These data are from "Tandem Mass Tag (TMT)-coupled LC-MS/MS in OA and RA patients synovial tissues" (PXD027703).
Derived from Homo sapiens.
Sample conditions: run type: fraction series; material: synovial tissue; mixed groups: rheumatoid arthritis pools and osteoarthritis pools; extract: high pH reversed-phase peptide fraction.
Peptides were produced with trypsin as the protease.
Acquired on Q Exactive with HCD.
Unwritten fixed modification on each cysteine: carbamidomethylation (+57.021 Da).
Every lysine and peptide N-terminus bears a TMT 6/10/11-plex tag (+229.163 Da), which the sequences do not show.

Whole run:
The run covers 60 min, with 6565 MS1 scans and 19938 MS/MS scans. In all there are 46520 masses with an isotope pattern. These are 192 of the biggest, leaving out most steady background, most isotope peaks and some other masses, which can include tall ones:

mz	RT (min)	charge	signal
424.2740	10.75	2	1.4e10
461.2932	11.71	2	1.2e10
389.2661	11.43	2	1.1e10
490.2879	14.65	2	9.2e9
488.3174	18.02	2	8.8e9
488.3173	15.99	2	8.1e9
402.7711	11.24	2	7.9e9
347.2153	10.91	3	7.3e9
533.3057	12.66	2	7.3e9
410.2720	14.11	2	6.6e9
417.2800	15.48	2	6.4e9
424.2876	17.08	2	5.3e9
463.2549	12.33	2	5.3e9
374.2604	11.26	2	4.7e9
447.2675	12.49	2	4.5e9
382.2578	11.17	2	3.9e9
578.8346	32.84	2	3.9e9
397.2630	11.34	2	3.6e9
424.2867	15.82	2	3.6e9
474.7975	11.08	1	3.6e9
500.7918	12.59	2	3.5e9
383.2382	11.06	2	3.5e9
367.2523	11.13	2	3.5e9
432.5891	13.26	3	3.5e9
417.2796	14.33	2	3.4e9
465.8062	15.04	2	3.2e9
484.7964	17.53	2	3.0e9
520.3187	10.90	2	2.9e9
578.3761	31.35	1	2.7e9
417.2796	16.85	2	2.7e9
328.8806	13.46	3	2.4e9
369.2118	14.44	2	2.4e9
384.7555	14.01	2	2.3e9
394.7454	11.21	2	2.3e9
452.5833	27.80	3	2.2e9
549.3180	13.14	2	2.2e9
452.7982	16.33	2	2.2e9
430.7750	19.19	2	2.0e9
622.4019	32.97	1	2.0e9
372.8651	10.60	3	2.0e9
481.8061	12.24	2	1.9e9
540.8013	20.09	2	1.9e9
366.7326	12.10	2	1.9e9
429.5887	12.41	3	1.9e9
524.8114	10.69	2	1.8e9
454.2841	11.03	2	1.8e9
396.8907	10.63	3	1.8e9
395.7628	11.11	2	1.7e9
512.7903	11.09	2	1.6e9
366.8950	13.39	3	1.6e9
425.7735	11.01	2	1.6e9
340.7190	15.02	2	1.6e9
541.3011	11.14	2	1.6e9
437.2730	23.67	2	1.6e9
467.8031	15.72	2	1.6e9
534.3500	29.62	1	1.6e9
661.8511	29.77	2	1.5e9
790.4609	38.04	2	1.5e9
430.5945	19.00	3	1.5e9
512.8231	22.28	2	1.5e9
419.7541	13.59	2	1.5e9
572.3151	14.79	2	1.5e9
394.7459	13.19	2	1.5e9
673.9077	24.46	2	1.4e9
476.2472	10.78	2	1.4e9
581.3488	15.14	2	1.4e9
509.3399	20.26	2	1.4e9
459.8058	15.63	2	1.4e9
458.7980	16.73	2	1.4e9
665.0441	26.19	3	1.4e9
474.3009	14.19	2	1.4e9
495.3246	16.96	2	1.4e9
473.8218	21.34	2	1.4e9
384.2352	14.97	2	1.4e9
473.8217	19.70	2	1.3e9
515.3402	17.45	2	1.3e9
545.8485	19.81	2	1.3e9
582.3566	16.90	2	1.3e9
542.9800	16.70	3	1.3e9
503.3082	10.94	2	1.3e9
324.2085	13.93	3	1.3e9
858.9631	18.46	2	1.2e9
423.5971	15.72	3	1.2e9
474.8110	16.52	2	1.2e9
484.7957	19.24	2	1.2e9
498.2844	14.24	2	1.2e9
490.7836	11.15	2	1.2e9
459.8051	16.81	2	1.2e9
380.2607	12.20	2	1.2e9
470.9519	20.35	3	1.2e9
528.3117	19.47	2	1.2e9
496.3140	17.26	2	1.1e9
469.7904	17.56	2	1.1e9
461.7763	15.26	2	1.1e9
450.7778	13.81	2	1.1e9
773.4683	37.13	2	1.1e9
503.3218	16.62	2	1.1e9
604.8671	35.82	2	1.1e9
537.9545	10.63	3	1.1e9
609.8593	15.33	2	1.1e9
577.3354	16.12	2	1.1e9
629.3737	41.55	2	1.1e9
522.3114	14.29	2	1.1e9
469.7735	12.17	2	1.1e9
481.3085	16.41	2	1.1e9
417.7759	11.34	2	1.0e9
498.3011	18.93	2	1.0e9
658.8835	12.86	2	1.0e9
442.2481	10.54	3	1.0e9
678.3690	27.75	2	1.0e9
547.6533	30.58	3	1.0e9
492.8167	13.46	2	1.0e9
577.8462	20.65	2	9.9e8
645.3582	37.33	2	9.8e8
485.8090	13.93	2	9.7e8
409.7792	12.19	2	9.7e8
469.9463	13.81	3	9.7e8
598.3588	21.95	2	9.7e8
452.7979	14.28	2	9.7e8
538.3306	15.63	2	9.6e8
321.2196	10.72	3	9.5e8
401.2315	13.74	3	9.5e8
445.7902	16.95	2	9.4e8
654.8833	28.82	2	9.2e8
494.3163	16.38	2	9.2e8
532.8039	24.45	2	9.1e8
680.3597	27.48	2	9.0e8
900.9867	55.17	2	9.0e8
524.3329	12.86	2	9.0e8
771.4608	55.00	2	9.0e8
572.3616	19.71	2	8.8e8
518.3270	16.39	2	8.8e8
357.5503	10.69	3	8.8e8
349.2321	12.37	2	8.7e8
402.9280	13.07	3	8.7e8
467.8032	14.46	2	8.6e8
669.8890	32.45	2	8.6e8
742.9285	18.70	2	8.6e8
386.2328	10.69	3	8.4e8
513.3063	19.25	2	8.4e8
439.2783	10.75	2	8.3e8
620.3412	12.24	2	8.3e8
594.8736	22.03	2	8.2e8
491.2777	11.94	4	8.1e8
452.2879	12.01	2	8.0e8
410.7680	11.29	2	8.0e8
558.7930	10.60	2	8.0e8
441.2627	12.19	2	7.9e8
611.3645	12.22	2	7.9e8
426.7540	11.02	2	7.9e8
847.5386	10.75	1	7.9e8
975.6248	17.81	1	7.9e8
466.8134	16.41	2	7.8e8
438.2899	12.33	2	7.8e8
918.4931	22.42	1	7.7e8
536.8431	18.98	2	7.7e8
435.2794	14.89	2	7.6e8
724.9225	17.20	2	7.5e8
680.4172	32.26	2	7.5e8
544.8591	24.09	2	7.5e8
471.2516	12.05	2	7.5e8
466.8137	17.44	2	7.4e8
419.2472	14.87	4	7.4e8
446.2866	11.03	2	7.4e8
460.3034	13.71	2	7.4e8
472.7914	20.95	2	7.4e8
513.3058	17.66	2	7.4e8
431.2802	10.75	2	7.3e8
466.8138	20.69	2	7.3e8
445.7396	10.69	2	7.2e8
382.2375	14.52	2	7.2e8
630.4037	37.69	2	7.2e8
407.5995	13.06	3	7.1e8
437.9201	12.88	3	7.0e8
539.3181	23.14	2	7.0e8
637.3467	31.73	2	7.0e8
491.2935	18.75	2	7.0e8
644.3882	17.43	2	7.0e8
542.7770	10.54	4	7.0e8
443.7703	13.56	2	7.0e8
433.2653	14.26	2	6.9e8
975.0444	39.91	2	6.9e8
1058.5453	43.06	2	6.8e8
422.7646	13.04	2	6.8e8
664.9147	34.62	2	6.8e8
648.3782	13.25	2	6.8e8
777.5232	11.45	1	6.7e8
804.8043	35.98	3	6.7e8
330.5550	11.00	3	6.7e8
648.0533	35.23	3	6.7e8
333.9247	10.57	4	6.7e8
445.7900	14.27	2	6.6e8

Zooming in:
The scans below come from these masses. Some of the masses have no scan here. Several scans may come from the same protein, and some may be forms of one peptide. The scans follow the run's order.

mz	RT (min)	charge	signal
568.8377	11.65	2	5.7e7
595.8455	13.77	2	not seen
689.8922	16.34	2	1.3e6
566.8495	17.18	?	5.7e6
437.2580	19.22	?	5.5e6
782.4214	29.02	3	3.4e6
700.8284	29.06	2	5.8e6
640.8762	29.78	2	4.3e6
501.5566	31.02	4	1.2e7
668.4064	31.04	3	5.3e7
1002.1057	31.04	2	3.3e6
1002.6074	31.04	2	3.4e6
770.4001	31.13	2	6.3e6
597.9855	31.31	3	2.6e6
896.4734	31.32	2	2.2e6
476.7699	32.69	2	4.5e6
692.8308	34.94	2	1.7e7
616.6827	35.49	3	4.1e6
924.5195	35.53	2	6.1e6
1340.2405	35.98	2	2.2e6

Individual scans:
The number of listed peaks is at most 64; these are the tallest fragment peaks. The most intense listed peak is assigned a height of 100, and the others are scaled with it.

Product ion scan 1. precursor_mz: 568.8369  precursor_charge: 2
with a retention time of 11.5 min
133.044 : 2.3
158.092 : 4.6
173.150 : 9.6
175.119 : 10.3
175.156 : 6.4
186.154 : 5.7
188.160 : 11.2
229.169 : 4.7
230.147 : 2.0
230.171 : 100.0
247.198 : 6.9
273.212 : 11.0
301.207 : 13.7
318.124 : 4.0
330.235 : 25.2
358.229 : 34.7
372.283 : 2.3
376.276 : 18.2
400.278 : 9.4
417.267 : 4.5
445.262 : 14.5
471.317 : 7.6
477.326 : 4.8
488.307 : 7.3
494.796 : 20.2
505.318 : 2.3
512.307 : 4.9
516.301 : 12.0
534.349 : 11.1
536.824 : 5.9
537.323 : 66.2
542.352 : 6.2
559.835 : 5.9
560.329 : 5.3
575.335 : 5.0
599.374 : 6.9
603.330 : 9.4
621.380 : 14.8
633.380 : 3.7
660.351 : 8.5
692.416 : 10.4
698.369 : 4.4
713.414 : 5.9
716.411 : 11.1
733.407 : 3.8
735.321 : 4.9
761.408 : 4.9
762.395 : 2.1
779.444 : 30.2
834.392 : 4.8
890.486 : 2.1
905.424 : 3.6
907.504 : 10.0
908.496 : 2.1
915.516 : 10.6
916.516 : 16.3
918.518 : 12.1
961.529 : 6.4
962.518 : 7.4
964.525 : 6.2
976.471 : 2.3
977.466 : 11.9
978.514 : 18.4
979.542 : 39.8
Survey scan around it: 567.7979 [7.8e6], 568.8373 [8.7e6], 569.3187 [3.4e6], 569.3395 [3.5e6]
Labelled peaks: 230.171 -> tag ion | 330.235 -> a1 | 358.229 -> b1 | 376.276 -> y1 | 417.267 -> a2 | 445.262 -> b2 | 477.326 -> y2 | 488.307 -> a3 | 516.301 -> b3 | 534.349 -> y3 | 559.835 -> precursor-H2O^2 | 560.329 -> precursor-NH3^2 | 575.335 -> a4 | 603.330 -> b4 | 621.380 -> y4 | 660.351 -> b5 | 692.416 -> y5 | 733.407 -> a6 | 761.408 -> b6 | 779.444 -> y6
Proposed sequence: QSASGTK, probability 0.99
From: ATP-dependent 6-phosphofructokinase, liver type (PFKL, P17858) (or a close relative)
Another precursor seems to contribute: AVAAGNSCR (2+), giving 175.119 -> y1 | 400.278 -> b2 | 471.317 -> b3 | 542.352 -> b4 | 599.374 -> b5 | 713.414 -> b6 | 735.321 -> y7 | 834.392 -> y8

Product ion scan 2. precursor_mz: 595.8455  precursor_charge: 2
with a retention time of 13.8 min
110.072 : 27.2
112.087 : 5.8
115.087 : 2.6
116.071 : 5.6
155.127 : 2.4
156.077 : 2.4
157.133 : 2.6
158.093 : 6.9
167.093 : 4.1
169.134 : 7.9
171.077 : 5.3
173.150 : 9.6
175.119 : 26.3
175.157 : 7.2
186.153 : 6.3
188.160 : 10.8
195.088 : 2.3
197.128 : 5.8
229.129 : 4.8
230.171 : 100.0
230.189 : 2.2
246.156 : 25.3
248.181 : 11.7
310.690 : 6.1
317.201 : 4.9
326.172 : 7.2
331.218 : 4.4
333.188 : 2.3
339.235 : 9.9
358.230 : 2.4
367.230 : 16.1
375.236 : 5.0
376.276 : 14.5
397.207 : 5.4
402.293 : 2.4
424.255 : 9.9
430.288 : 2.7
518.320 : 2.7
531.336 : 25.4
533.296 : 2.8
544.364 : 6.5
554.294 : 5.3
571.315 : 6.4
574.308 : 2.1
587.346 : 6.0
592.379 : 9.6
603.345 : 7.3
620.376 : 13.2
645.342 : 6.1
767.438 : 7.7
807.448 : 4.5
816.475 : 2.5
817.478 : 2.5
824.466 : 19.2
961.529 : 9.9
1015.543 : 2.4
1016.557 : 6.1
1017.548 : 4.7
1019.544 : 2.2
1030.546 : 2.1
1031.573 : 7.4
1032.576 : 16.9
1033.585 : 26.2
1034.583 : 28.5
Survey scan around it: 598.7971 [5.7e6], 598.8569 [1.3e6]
Labelled peaks: 110.072 -> imm H | 112.087 -> imm R-NH3 | 158.093 -> y1-NH3 | 175.119 -> y1 | 229.129 -> y2-NH3 | 230.171 -> tag ion | 246.156 -> y2 | 310.690 -> b4^2 | 326.172 -> internal-PVE | 339.235 -> a1 | 367.230 -> b1 | 397.207 -> internal-PVEA | 424.255 -> b2 | 554.294 -> y5-NH3 | 571.315 -> y5 | 592.379 -> a4 | 620.376 -> b4 | 767.438 -> y7 | 807.448 -> y8-NH3 | 824.466 -> y8 | 1016.557 -> b8
Proposed sequence: HGPVPVEAR, probability 0.95
From: Tenascin-X (TNXB, P22105)

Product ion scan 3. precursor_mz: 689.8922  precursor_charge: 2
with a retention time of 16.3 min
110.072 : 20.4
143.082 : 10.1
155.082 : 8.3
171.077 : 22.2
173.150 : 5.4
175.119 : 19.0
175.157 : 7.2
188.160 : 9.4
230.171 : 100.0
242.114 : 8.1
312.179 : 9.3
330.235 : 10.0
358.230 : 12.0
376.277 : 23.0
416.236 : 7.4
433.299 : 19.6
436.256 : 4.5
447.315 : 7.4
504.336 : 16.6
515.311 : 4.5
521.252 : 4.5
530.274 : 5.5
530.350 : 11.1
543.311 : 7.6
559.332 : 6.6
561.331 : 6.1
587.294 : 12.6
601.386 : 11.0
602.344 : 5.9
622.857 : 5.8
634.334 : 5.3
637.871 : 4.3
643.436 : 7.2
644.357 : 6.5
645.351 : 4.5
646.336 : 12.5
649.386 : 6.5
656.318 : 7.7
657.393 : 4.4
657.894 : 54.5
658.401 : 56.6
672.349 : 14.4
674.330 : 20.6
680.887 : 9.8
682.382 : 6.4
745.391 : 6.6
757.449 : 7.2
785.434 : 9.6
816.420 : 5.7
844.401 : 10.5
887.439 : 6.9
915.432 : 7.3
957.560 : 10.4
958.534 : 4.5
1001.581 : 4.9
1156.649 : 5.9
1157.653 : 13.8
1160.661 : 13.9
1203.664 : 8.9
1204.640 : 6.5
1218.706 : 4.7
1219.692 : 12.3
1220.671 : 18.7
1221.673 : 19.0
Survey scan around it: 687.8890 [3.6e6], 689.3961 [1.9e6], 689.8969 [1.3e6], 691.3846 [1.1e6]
Labelled peaks: 230.171 -> tag ion | 330.235 -> a1 | 358.230 -> b1 | 376.277 -> y1 | 447.315 -> y2 | 515.311 -> a3 | 530.350 -> y3-CH4SO | 543.311 -> b3 | 643.436 -> y4-CH4SO | 644.357 -> a4 | 657.894 -> precursor-CH4SO^2 | 658.401 -> precursor-CH4SO^2 iso1 | 672.349 -> b4 | 680.887 -> precursor-H2O^2 | 785.434 -> b5 | 957.560 -> y7-CH4SO
Proposed sequence: QGQELM[Oxidation]AK, probability 0.90
From: GDH/6PGL endoplasmic bifunctional protein (H6PD, O95479)

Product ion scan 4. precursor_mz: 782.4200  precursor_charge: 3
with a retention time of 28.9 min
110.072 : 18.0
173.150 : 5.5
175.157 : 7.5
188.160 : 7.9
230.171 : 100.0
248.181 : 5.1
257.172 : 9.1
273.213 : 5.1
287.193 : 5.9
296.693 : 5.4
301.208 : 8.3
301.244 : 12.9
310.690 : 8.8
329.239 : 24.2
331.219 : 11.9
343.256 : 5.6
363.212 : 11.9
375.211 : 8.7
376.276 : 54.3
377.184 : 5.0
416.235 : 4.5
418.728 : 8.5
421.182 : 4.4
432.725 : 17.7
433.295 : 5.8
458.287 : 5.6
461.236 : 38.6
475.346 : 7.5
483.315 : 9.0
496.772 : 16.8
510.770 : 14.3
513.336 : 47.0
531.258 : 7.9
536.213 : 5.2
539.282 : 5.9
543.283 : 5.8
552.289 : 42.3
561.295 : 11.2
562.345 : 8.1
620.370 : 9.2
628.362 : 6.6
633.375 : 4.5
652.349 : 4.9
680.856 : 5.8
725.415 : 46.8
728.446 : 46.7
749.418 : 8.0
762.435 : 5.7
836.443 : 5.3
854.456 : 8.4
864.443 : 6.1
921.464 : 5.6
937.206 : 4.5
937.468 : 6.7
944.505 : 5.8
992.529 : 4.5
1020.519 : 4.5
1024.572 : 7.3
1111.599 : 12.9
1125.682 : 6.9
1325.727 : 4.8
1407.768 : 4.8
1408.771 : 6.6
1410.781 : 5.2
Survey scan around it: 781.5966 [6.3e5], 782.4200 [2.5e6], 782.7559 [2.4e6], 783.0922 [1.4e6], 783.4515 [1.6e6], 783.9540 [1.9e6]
Labelled peaks: 110.072 -> imm H | 230.171 -> tag ion | 257.172 -> y2^2 | 301.244 -> a1 | 310.690 -> b4^2 | 329.239 -> b1 | 363.212 -> y4^2 | 375.211 -> b5^2 | 376.276 -> y1 | 418.728 -> y5-H2O^2 | 421.182 -> internal-PGHE | 432.725 -> b6^2 | 461.236 -> b7^2 | 483.315 -> b3 | 510.770 -> b8^2 | 513.336 -> y2 | 536.213 -> internal-PGHED | 552.289 -> b9-H2O^2 | 561.295 -> b9^2 | 620.370 -> b4 | 628.362 -> y3 | 652.349 -> b11-H2O^2 | 680.856 -> b12-H2O^2 | 725.415 -> y4 | 749.418 -> b5 | 836.443 -> y5-H2O | 854.456 -> y5 | 864.443 -> b6 | 921.464 -> b7 | 1024.572 -> y7 | 1111.599 -> y8 | 1325.727 -> y10 | 1407.768 -> y11-NH3 | 1408.771 -> y11-NH3 iso1
Proposed sequence: VPGHEDGVTISGLEPDHK, probability 0.99
From: Tenascin-X (TNXB, P22105)

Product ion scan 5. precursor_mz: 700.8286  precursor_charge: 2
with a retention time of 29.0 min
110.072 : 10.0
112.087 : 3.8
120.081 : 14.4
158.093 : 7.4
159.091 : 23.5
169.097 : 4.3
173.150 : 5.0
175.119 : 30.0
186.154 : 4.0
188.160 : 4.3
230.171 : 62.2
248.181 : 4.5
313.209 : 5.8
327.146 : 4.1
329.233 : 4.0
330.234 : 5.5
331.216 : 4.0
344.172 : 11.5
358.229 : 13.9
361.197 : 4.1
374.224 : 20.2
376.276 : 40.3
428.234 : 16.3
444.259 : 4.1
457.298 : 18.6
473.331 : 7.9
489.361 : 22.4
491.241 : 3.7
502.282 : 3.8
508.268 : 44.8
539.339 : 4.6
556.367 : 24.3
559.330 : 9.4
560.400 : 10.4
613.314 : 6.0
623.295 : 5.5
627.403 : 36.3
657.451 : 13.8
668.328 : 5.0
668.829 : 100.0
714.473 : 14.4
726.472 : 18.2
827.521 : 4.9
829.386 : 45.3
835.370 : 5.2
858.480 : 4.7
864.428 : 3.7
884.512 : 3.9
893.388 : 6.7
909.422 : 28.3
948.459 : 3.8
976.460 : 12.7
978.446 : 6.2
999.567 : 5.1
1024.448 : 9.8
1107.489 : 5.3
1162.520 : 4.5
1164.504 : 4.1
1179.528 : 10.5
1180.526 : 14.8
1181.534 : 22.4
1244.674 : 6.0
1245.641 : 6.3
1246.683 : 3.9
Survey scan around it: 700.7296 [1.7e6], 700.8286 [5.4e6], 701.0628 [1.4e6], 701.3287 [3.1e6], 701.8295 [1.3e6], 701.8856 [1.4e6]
Labelled peaks: 112.087 -> imm R-NH3 | 120.081 -> imm F | 158.093 -> y1-NH3 | 159.091 -> imm W | 175.119 -> y1 | 230.171 -> tag ion | 344.172 -> y2-NH3 | 361.197 -> y2 | 428.234 -> b2-CH4SO | 491.241 -> y3-NH3 | 508.268 -> y3 | 613.314 -> b4-CH4SO | 623.295 -> y4 | 668.829 -> precursor-CH4SO^2 | 829.386 -> b6-CH4SO | 835.370 -> y6-NH3 | 893.388 -> b6 | 909.422 -> y7 | 976.460 -> b7-CH4SO | 1024.448 -> y8
Proposed sequence: M[Oxidation]DGQTDFWR, probability 0.99
From: Tenascin-X (TNXB, P22105)
Another precursor seems to contribute: QVVAVTGDGTNDGPALK (3+), giving 376.276 -> y1 | 457.298 -> b2 | 489.361 -> y2 | 556.367 -> b3 | 560.400 -> y3 | 627.403 -> b4 | 657.451 -> y4 | 714.473 -> y5 | 726.472 -> b5 | 827.521 -> b6 | 999.567 -> b8

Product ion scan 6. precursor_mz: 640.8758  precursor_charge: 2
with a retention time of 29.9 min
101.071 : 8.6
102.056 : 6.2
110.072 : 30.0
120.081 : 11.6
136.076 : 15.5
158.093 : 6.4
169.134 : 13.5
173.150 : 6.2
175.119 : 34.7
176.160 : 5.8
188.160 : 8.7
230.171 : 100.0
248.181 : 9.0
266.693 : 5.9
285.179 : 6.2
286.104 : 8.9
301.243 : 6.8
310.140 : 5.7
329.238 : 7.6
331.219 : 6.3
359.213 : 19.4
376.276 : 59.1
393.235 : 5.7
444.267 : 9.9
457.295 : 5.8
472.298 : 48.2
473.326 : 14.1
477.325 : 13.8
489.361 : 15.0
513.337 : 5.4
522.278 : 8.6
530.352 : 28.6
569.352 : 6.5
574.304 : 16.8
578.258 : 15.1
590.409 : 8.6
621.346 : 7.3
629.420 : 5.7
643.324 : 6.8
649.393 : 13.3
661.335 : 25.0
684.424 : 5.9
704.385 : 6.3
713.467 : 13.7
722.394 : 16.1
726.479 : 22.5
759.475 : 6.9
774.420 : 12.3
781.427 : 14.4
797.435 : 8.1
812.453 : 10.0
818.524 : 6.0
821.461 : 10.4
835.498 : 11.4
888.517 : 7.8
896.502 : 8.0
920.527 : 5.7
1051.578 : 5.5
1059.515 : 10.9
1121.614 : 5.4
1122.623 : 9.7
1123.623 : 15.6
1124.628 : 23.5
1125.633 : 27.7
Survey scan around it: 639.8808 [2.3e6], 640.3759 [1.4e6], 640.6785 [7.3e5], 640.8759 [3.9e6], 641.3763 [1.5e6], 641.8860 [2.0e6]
Labelled peaks: 102.056 -> imm E | 136.076 -> imm Y | 158.093 -> y1-NH3 | 175.119 -> y1 | 230.171 -> tag ion | 393.235 -> b1 | 522.278 -> b2 | 621.346 -> b3 | 704.385 -> b4-H2O | 722.394 -> b4 | 759.475 -> y7 | 821.461 -> b5 | 888.517 -> y8 | 920.527 -> b6
Proposed sequence: YEVTVVSVR, probability 0.90
From: Tenascin-X (TNXB, P22105)

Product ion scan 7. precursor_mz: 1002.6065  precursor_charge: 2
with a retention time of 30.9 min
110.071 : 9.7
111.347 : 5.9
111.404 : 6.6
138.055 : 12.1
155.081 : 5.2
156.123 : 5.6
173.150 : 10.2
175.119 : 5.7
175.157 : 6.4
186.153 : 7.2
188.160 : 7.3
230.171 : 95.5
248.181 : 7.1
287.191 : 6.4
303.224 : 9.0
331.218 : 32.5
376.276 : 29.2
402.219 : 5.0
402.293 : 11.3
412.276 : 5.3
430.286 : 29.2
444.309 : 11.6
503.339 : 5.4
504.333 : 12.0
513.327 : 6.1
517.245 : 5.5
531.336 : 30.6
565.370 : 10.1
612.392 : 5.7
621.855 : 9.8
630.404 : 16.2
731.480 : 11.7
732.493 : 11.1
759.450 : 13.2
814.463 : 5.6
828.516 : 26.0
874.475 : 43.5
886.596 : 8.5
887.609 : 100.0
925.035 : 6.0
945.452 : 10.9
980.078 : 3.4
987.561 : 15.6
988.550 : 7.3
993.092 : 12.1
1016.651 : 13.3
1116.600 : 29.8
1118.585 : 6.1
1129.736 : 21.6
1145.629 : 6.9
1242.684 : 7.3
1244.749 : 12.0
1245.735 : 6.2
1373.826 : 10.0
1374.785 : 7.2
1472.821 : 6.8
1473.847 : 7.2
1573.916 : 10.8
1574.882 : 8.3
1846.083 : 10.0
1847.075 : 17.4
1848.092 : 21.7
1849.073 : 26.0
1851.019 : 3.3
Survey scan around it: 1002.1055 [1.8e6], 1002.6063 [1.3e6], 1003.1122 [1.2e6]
Labelled peaks: 155.081 -> internal-PG | 230.171 -> tag ion | 303.224 -> a1 | 331.218 -> b1 | 376.276 -> y1 | 402.293 -> a2 | 412.276 -> b2-H2O | 430.286 -> b2 | 503.339 -> a3 | 513.327 -> b3-H2O | 531.336 -> b3 | 565.370 -> y6^2 | 612.392 -> b4-H2O | 630.404 -> b4 | 759.450 -> b5 | 814.463 -> b11^2 | 874.475 -> b6 | 887.609 -> y4 | 987.561 -> b7 | 993.092 -> precursor-H2O^2 | 1016.651 -> y5 | 1116.600 -> b8 | 1129.736 -> y6 | 1244.749 -> y7 | 1573.916 -> y10
Proposed sequence: TVTVEDLEPGKK at M+1, probability 0.99
From: Tenascin-X (TNXB, P22105)

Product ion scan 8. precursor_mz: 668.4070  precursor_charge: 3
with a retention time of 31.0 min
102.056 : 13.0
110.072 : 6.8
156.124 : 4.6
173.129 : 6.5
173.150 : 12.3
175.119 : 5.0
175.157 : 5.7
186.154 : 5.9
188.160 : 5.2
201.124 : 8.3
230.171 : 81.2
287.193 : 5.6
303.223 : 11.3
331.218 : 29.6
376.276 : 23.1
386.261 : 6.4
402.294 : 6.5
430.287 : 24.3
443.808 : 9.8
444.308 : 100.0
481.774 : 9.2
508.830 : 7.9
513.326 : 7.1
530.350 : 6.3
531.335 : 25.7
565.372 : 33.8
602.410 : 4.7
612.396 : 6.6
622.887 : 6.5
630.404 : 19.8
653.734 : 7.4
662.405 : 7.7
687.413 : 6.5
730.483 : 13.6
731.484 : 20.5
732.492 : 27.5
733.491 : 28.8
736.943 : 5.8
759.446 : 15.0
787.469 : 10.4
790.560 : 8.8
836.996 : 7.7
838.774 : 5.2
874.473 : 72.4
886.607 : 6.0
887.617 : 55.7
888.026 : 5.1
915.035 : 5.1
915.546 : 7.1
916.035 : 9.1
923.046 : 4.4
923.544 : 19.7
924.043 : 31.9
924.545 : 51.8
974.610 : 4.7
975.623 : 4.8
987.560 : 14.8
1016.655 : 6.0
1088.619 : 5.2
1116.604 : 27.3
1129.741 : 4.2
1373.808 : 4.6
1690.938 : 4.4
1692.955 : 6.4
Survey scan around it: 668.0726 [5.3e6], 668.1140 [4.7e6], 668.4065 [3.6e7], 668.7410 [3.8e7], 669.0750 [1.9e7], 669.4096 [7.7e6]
Labelled peaks: 102.056 -> imm E | 173.129 -> internal-VT-CO | 201.124 -> internal-VT | 230.171 -> tag ion | 303.223 -> a1 | 331.218 -> b1 | 376.276 -> y1 | 402.294 -> a2 | 430.287 -> b2 | 444.308 -> y4^2 | 508.830 -> y5^2 | 513.326 -> b3-H2O | 531.335 -> b3 | 565.372 -> y6^2 | 602.410 -> a4 | 612.396 -> b4-H2O | 622.887 -> y7^2 | 630.404 -> b4 | 662.405 -> precursor-H2O^3 | 687.413 -> y8^2 | 736.943 -> y9^2 | 759.446 -> b5 | 787.469 -> y10^2 | 790.560 -> y3 | 836.996 -> y11^2 | 874.473 -> b6 | 887.617 -> y4 | 987.560 -> b7 | 1016.655 -> y5 | 1116.604 -> b8 | 1129.741 -> y6 | 1373.808 -> y8
Proposed sequence: TVTVEDLEPGKK, probability 0.99
From: Tenascin-X (TNXB, P22105)

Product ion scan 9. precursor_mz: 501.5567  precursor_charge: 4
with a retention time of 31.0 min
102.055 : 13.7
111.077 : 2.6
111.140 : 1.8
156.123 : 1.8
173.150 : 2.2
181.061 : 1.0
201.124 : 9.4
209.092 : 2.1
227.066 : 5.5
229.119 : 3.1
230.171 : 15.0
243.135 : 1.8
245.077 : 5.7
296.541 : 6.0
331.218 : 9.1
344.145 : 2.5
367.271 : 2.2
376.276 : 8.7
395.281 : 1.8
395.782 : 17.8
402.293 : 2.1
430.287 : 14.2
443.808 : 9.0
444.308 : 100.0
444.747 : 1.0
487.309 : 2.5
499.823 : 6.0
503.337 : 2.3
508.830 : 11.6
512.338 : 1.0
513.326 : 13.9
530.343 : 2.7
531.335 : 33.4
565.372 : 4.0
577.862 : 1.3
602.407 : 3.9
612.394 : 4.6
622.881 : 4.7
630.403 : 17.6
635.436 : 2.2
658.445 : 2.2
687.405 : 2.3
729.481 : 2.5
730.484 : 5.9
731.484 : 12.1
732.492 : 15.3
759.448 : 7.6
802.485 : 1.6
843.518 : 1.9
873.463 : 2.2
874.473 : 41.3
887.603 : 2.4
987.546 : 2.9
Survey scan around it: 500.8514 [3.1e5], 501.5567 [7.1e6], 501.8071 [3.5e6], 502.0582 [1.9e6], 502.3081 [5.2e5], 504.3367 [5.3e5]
Same neutral mass as scan 8, in a different charge state and at about the same time. Shared peaks include that scan's b6, y1, y4, y4^2, y5^2, y6^2, y7^2 and y8^2.
Labelled peaks: 102.055 -> imm E | 201.124 -> internal-VT | 227.066 -> internal-ED-H2O | 229.119 -> internal-VE | 230.171 -> tag ion | 243.135 -> internal-LE | 245.077 -> internal-ED | 296.541 -> y4^3 | 331.218 -> b1 | 344.145 -> internal-VED | 367.271 -> y2^2 | 376.276 -> y1 | 395.782 -> y3^2 | 402.293 -> a2 | 430.287 -> b2 | 444.308 -> y4^2 | 499.823 -> y5-H2O^2 | 503.337 -> a3 | 508.830 -> y5^2 | 512.338 -> internal-PGK | 513.326 -> b3-H2O | 531.335 -> b3 | 565.372 -> y6^2 | 602.407 -> a4 | 612.394 -> b4-H2O | 622.881 -> y7^2 | 630.403 -> b4 | 687.405 -> y8^2 | 759.448 -> b5 | 874.473 -> b6 | 887.603 -> y4
Proposed sequence: TVTVEDLEPGKK, probability 0.99
From: Tenascin-X (TNXB, P22105)

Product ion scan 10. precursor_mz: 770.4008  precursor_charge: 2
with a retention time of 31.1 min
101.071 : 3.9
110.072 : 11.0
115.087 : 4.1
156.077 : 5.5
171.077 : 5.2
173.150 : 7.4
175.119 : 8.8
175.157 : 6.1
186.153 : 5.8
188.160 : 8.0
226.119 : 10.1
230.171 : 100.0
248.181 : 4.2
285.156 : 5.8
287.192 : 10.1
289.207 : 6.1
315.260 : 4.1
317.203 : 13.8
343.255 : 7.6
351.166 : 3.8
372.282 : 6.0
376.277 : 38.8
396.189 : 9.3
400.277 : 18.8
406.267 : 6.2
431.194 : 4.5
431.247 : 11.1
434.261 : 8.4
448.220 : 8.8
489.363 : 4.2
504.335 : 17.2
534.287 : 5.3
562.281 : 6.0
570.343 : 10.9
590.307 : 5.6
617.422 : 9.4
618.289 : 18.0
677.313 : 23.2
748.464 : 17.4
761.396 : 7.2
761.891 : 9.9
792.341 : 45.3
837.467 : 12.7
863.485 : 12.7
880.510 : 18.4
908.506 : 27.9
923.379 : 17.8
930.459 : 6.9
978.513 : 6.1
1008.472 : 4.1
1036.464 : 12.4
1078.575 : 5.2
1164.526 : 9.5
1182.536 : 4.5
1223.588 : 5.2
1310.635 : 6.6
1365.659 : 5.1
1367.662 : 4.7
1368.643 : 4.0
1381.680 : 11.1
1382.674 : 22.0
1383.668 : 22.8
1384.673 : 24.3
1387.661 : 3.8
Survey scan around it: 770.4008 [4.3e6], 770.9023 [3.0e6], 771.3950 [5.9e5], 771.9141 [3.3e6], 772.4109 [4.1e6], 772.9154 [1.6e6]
Labelled peaks: 101.071 -> imm Q | 230.171 -> tag ion | 289.207 -> a1 | 317.203 -> b1 | 376.277 -> y1 | 431.247 -> b2 | 504.335 -> y2 | 534.287 -> a3 | 562.281 -> b3 | 617.422 -> y3 | 677.313 -> b4 | 748.464 -> y4 | 761.396 -> precursor-H2O^2 | 761.891 -> precursor-NH3^2 | 792.341 -> b5 | 863.485 -> y5 | 923.379 -> b6 | 978.513 -> y6 | 1008.472 -> a7 | 1036.464 -> b7 | 1164.526 -> b8 | 1223.588 -> y8
Proposed sequence: SNMDDMLQK, probability 0.99
From: Collagen alpha-1(XV) chain (COL15A1, P39059)

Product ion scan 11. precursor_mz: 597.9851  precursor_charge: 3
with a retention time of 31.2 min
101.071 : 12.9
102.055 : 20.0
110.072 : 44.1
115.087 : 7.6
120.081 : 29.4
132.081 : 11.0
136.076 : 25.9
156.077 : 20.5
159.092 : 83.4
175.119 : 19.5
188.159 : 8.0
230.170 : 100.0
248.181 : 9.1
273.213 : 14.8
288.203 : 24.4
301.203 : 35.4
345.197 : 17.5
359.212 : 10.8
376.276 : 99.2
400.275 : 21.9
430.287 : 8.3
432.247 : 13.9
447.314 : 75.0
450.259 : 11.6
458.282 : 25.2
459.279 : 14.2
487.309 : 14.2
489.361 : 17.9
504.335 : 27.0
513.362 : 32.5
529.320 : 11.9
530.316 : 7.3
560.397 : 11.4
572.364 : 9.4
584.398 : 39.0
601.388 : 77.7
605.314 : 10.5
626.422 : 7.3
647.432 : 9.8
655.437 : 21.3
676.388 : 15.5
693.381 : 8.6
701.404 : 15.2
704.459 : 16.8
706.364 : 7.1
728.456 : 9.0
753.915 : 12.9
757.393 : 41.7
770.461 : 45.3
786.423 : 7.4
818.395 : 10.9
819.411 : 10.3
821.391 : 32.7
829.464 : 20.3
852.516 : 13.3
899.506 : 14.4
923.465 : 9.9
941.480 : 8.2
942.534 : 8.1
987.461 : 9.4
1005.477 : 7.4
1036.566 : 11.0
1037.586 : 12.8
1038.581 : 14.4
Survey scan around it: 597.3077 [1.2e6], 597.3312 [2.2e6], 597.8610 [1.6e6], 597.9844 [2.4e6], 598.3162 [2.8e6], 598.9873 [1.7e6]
Labelled peaks: 101.071 -> imm Q | 159.092 -> imm W | 230.170 -> tag ion | 345.197 -> b1 | 376.276 -> y1 | 430.287 -> a2 | 458.282 -> b2 | 487.309 -> y2-NH3 | 504.335 -> y2 | 601.388 -> y3 | 605.314 -> b3 | 706.364 -> b4 | 757.393 -> b5-CH4SO | 821.391 -> b5 | 941.480 -> b7-CH4SO | 987.461 -> b7-H2O | 1005.477 -> b7
Proposed sequence: DIM[Oxidation]TDPSWPQK, probability 0.99
From: Collagen alpha-1(XV) chain (COL15A1, P39059)
Another precursor seems to contribute: GILAADESTGSIAK (3+), giving 400.275 -> b2 | 447.314 -> y2 | 513.362 -> b3 | 560.397 -> y3 | 584.398 -> b4 | 647.432 -> y4 | 655.437 -> b5 | 770.461 -> b6 | 899.506 -> b7

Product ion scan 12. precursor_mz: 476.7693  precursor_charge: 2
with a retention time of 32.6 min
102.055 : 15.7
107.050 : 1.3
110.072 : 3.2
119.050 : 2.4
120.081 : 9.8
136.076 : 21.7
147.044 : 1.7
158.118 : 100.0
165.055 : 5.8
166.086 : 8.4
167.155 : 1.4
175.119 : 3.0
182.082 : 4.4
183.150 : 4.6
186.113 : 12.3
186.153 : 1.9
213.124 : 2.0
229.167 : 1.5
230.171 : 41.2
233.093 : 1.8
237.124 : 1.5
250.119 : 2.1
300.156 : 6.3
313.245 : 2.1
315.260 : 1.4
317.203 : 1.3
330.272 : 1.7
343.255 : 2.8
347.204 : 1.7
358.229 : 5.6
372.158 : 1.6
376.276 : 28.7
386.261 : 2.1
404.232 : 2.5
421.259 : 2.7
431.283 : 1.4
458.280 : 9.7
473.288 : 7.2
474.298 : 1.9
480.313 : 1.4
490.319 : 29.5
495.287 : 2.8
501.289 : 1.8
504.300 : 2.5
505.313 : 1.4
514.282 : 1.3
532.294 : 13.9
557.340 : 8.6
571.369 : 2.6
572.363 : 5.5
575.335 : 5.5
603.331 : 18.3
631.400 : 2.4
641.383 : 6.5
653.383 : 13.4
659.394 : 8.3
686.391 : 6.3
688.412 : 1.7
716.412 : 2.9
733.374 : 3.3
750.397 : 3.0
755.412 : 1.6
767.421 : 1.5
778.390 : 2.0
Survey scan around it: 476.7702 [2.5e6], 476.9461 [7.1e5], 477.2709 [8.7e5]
Labelled peaks: 120.081 -> imm F | 166.086 -> y1 | 230.171 -> tag ion | 237.124 -> y2 | 317.203 -> b1 | 404.232 -> b2 | 504.300 -> a3 | 514.282 -> b3-H2O | 532.294 -> b3 | 575.335 -> a4 | 603.331 -> b4 | 716.412 -> b5
Proposed sequence: SSQALAF, probability 0.70
From: Collagen alpha-1(XV) chain (COL15A1, P39059), if the peptide is right

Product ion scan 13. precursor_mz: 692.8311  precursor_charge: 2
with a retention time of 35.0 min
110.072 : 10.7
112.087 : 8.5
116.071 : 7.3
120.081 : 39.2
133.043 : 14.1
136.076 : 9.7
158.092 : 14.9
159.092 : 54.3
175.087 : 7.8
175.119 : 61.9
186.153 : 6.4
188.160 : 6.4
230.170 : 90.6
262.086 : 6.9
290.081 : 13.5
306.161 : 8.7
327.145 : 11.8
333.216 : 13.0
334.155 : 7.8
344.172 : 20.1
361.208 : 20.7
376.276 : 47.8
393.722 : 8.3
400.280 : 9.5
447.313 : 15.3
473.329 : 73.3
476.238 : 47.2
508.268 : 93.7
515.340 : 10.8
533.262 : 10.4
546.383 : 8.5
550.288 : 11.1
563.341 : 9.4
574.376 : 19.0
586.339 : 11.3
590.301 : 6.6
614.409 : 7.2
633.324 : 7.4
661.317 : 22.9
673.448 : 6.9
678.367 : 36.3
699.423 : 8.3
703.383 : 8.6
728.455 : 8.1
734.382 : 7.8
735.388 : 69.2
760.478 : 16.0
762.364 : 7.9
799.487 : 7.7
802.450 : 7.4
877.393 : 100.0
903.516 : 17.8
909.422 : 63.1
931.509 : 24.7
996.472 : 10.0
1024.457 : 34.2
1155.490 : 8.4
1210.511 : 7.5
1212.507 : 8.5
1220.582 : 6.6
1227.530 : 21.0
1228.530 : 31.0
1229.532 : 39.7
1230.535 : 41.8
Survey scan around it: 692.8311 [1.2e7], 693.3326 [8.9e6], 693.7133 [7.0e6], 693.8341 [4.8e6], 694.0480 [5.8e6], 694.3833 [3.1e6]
Compared with scan 5, the neutral mass is about 16.00 Da lighter. The peaks in common include scan 5's y1, y3 and y7. Moved by the same mass: that scan's b6 to 877.393.
Labelled peaks: 112.087 -> imm R-NH3 | 120.081 -> imm F | 158.092 -> y1-NH3 | 159.092 -> imm W | 175.119 -> y1 | 230.170 -> tag ion | 306.161 -> internal-FW-CO | 333.216 -> a1 | 334.155 -> internal-FW | 344.172 -> y2-NH3 | 361.208 -> b1 | 476.238 -> b2 | 508.268 -> y3 | 533.262 -> b3 | 633.324 -> a4 | 661.317 -> b4 | 762.364 -> b5 | 877.393 -> b6 | 909.422 -> y7 | 996.472 -> a7 | 1024.457 -> b7
Proposed sequence: MDGQTDFWR, probability 0.99
From: Tenascin-X (TNXB, P22105)

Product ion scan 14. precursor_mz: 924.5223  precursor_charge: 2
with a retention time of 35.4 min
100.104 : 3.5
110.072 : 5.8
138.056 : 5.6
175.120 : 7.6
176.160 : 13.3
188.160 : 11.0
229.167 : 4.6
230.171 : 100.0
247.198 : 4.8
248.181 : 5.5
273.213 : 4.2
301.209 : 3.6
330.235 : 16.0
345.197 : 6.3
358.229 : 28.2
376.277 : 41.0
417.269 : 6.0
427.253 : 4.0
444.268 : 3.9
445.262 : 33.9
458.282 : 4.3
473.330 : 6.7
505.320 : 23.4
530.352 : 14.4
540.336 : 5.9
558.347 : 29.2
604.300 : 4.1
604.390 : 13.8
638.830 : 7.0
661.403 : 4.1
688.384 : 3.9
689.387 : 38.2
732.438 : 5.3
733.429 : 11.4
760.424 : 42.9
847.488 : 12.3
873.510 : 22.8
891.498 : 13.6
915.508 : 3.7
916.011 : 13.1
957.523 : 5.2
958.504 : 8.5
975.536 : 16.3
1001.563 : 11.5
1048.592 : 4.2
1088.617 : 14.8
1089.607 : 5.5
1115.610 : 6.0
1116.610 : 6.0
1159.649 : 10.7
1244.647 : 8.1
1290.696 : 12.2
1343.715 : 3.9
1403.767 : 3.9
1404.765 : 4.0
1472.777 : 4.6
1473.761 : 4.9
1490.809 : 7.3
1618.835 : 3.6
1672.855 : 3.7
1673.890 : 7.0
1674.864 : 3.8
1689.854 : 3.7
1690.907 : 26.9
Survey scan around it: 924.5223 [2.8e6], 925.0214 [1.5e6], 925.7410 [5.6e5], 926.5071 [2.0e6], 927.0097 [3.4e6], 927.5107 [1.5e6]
Labelled peaks: 230.171 -> tag ion | 330.235 -> a1 | 358.229 -> b1 | 376.277 -> y1 | 417.269 -> a2 | 427.253 -> b2-H2O | 445.262 -> b2 | 505.320 -> y2 | 530.352 -> a3 | 540.336 -> b3-H2O | 558.347 -> b3 | 604.390 -> y3 | 689.387 -> b4 | 733.429 -> y4 | 760.424 -> b5 | 873.510 -> b6 | 915.508 -> precursor-H2O^2 | 916.011 -> precursor-NH3^2 | 957.523 -> y6-H2O | 958.504 -> y6-NH3 | 975.536 -> y6 | 1001.563 -> b7 | 1088.617 -> y7 | 1115.610 -> b8 | 1116.610 -> b8 iso1 | 1159.649 -> y8 | 1244.647 -> b9 | 1290.696 -> y9 | 1343.715 -> b10 | 1403.767 -> y10 | 1404.765 -> y10 iso1 | 1472.777 -> b11 | 1490.809 -> y11
Proposed sequence: QSIMAIQNEVEK, probability 0.99
From: Alpha-actinin-2 (ACTN2, P35609)

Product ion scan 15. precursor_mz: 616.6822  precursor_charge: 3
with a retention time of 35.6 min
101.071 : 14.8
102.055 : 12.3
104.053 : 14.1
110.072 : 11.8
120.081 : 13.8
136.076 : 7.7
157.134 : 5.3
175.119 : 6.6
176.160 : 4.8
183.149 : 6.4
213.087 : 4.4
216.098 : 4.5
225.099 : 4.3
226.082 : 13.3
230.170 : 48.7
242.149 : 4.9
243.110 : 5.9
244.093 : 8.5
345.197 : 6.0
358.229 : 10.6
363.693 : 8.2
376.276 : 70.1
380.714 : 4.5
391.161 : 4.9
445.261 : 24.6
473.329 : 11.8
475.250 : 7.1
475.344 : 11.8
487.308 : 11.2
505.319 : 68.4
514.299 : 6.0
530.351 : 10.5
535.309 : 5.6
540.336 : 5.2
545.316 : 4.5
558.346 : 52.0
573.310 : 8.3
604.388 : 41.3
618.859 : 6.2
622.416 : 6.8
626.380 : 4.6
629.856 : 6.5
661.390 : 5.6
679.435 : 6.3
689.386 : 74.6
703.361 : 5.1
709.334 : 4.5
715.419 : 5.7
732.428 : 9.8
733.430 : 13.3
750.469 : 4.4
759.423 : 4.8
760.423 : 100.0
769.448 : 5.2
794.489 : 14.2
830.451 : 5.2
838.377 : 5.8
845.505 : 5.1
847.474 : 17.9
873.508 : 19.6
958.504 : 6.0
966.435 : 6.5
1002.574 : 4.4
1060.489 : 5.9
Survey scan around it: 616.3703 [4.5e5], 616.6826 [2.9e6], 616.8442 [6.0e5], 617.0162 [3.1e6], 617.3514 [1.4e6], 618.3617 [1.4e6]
The same neutral mass as scan 14, in a different charge state and at about the same time. Recurring here: scan 14's b3, b4, b5, b6, y1, y2, y3 and y4.
Labelled peaks: 101.071 -> imm Q | 102.055 -> imm E | 104.053 -> imm M | 216.098 -> internal-NE-CO | 226.082 -> internal-NE-H2O | 230.170 -> tag ion | 242.149 -> internal-IQ | 243.110 -> internal-QN | 244.093 -> internal-NE | 358.229 -> b1 | 376.276 -> y1 | 445.261 -> b2 | 487.308 -> y2-H2O | 505.319 -> y2 | 530.351 -> a3 | 540.336 -> b3-H2O | 558.346 -> b3 | 604.388 -> y3 | 661.390 -> a4 | 689.386 -> b4 | 715.419 -> y4-H2O | 732.428 -> a5 | 733.430 -> y4 | 760.423 -> b5 | 830.451 -> y5-NH3 | 847.474 -> y5 | 873.508 -> b6 | 958.504 -> y6-NH3
Proposed sequence: QSIMAIQNEVEK, probability 0.99
From: Alpha-actinin-2 (ACTN2, P35609)

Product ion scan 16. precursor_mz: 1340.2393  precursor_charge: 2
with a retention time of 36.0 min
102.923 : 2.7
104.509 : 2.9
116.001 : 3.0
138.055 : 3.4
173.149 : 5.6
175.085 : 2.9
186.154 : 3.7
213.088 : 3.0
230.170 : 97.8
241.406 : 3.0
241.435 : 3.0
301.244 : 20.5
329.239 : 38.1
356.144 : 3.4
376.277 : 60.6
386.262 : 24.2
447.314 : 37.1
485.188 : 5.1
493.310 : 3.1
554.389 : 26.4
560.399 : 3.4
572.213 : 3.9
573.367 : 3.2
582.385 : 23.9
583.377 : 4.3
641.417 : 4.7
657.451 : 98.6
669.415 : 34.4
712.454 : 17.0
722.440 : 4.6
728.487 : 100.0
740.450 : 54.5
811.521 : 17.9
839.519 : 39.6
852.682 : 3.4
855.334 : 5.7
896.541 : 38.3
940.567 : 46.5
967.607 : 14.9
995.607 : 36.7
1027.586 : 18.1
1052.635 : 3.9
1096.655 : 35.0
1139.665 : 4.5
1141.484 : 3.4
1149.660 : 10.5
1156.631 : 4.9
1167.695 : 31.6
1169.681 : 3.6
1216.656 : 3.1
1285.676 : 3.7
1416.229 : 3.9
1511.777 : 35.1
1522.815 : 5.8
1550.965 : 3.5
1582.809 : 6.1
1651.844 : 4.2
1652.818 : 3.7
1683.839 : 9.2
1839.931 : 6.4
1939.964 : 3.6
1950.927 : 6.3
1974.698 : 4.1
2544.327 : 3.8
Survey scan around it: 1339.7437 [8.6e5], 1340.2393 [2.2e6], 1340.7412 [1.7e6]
Labelled peaks: 213.088 -> internal-PD | 230.170 -> tag ion | 301.244 -> a1 | 329.239 -> b1 | 356.144 -> internal-PEE | 376.277 -> y1 | 386.262 -> b2 | 447.314 -> y2 | 485.188 -> internal-PEEE | 554.389 -> a4 | 560.399 -> y3 | 582.385 -> b4 | 641.417 -> a5 | 657.451 -> y4 | 669.415 -> b5 | 712.454 -> a6 | 722.440 -> b6-H2O | 728.487 -> y5 | 740.450 -> b6 | 811.521 -> a7 | 839.519 -> b7 | 896.541 -> b8 | 940.567 -> y7 | 995.607 -> b9 | 1027.586 -> y8 | 1096.655 -> b10 | 1156.631 -> y9 | 1167.695 -> b11 | 1285.676 -> y10 | 1511.777 -> y12 | 1522.815 -> b14 | 1582.809 -> y13 | 1683.839 -> y14 | 1839.931 -> y16
Proposed sequence: VGPVSAVGVTAPEEESPDAPLAK at M+1, probability 0.99
From: Tenascin-X (TNXB, P22105)

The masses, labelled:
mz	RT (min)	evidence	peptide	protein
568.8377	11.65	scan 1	QSASGTK	PFKL (or a close relative)
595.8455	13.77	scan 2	HGPVPVEAR	TNXB
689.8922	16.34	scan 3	QGQELM[Oxidation]AK	H6PD
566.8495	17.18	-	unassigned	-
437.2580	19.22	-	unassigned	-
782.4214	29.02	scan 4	VPGHEDGVTISGLEPDHK	TNXB
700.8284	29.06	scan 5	M[Oxidation]DGQTDFWR	TNXB
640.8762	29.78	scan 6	YEVTVVSVR	TNXB
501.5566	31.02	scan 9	TVTVEDLEPGKK	TNXB
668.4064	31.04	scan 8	TVTVEDLEPGKK	TNXB
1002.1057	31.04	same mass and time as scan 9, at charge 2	TVTVEDLEPGKK	TNXB
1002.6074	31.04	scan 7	TVTVEDLEPGKK at M+1	TNXB
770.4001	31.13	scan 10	SNMDDMLQK	COL15A1
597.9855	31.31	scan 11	DIM[Oxidation]TDPSWPQK	COL15A1
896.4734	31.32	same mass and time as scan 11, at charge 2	DIM[Oxidation]TDPSWPQK	COL15A1
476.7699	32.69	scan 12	SSQALAF (uncertain)	COL15A1, if the peptide is right
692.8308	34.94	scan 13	MDGQTDFWR	TNXB
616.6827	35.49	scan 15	QSIMAIQNEVEK	ACTN2
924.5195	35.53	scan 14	QSIMAIQNEVEK	ACTN2
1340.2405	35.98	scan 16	VGPVSAVGVTAPEEESPDAPLAK at M+1	TNXB

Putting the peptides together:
- Scans 2, 4, 5, 6, 7, 8, 9, 13 and 16: 6 peptides of Tenascin-X (TNXB, P22105). These scans cover residues 2172-2194, 2240-2257, 3339-3347, 3501-3512, 3821-3829 and 4076-4084 of its 4244 residues.
- Scans 10 and 11: 2 peptides of Collagen alpha-1(XV) chain (COL15A1, P39059). These scans cover residues 1139-1147 and 1311-1321 of its 1388 residues. Scan 12 may belong here too.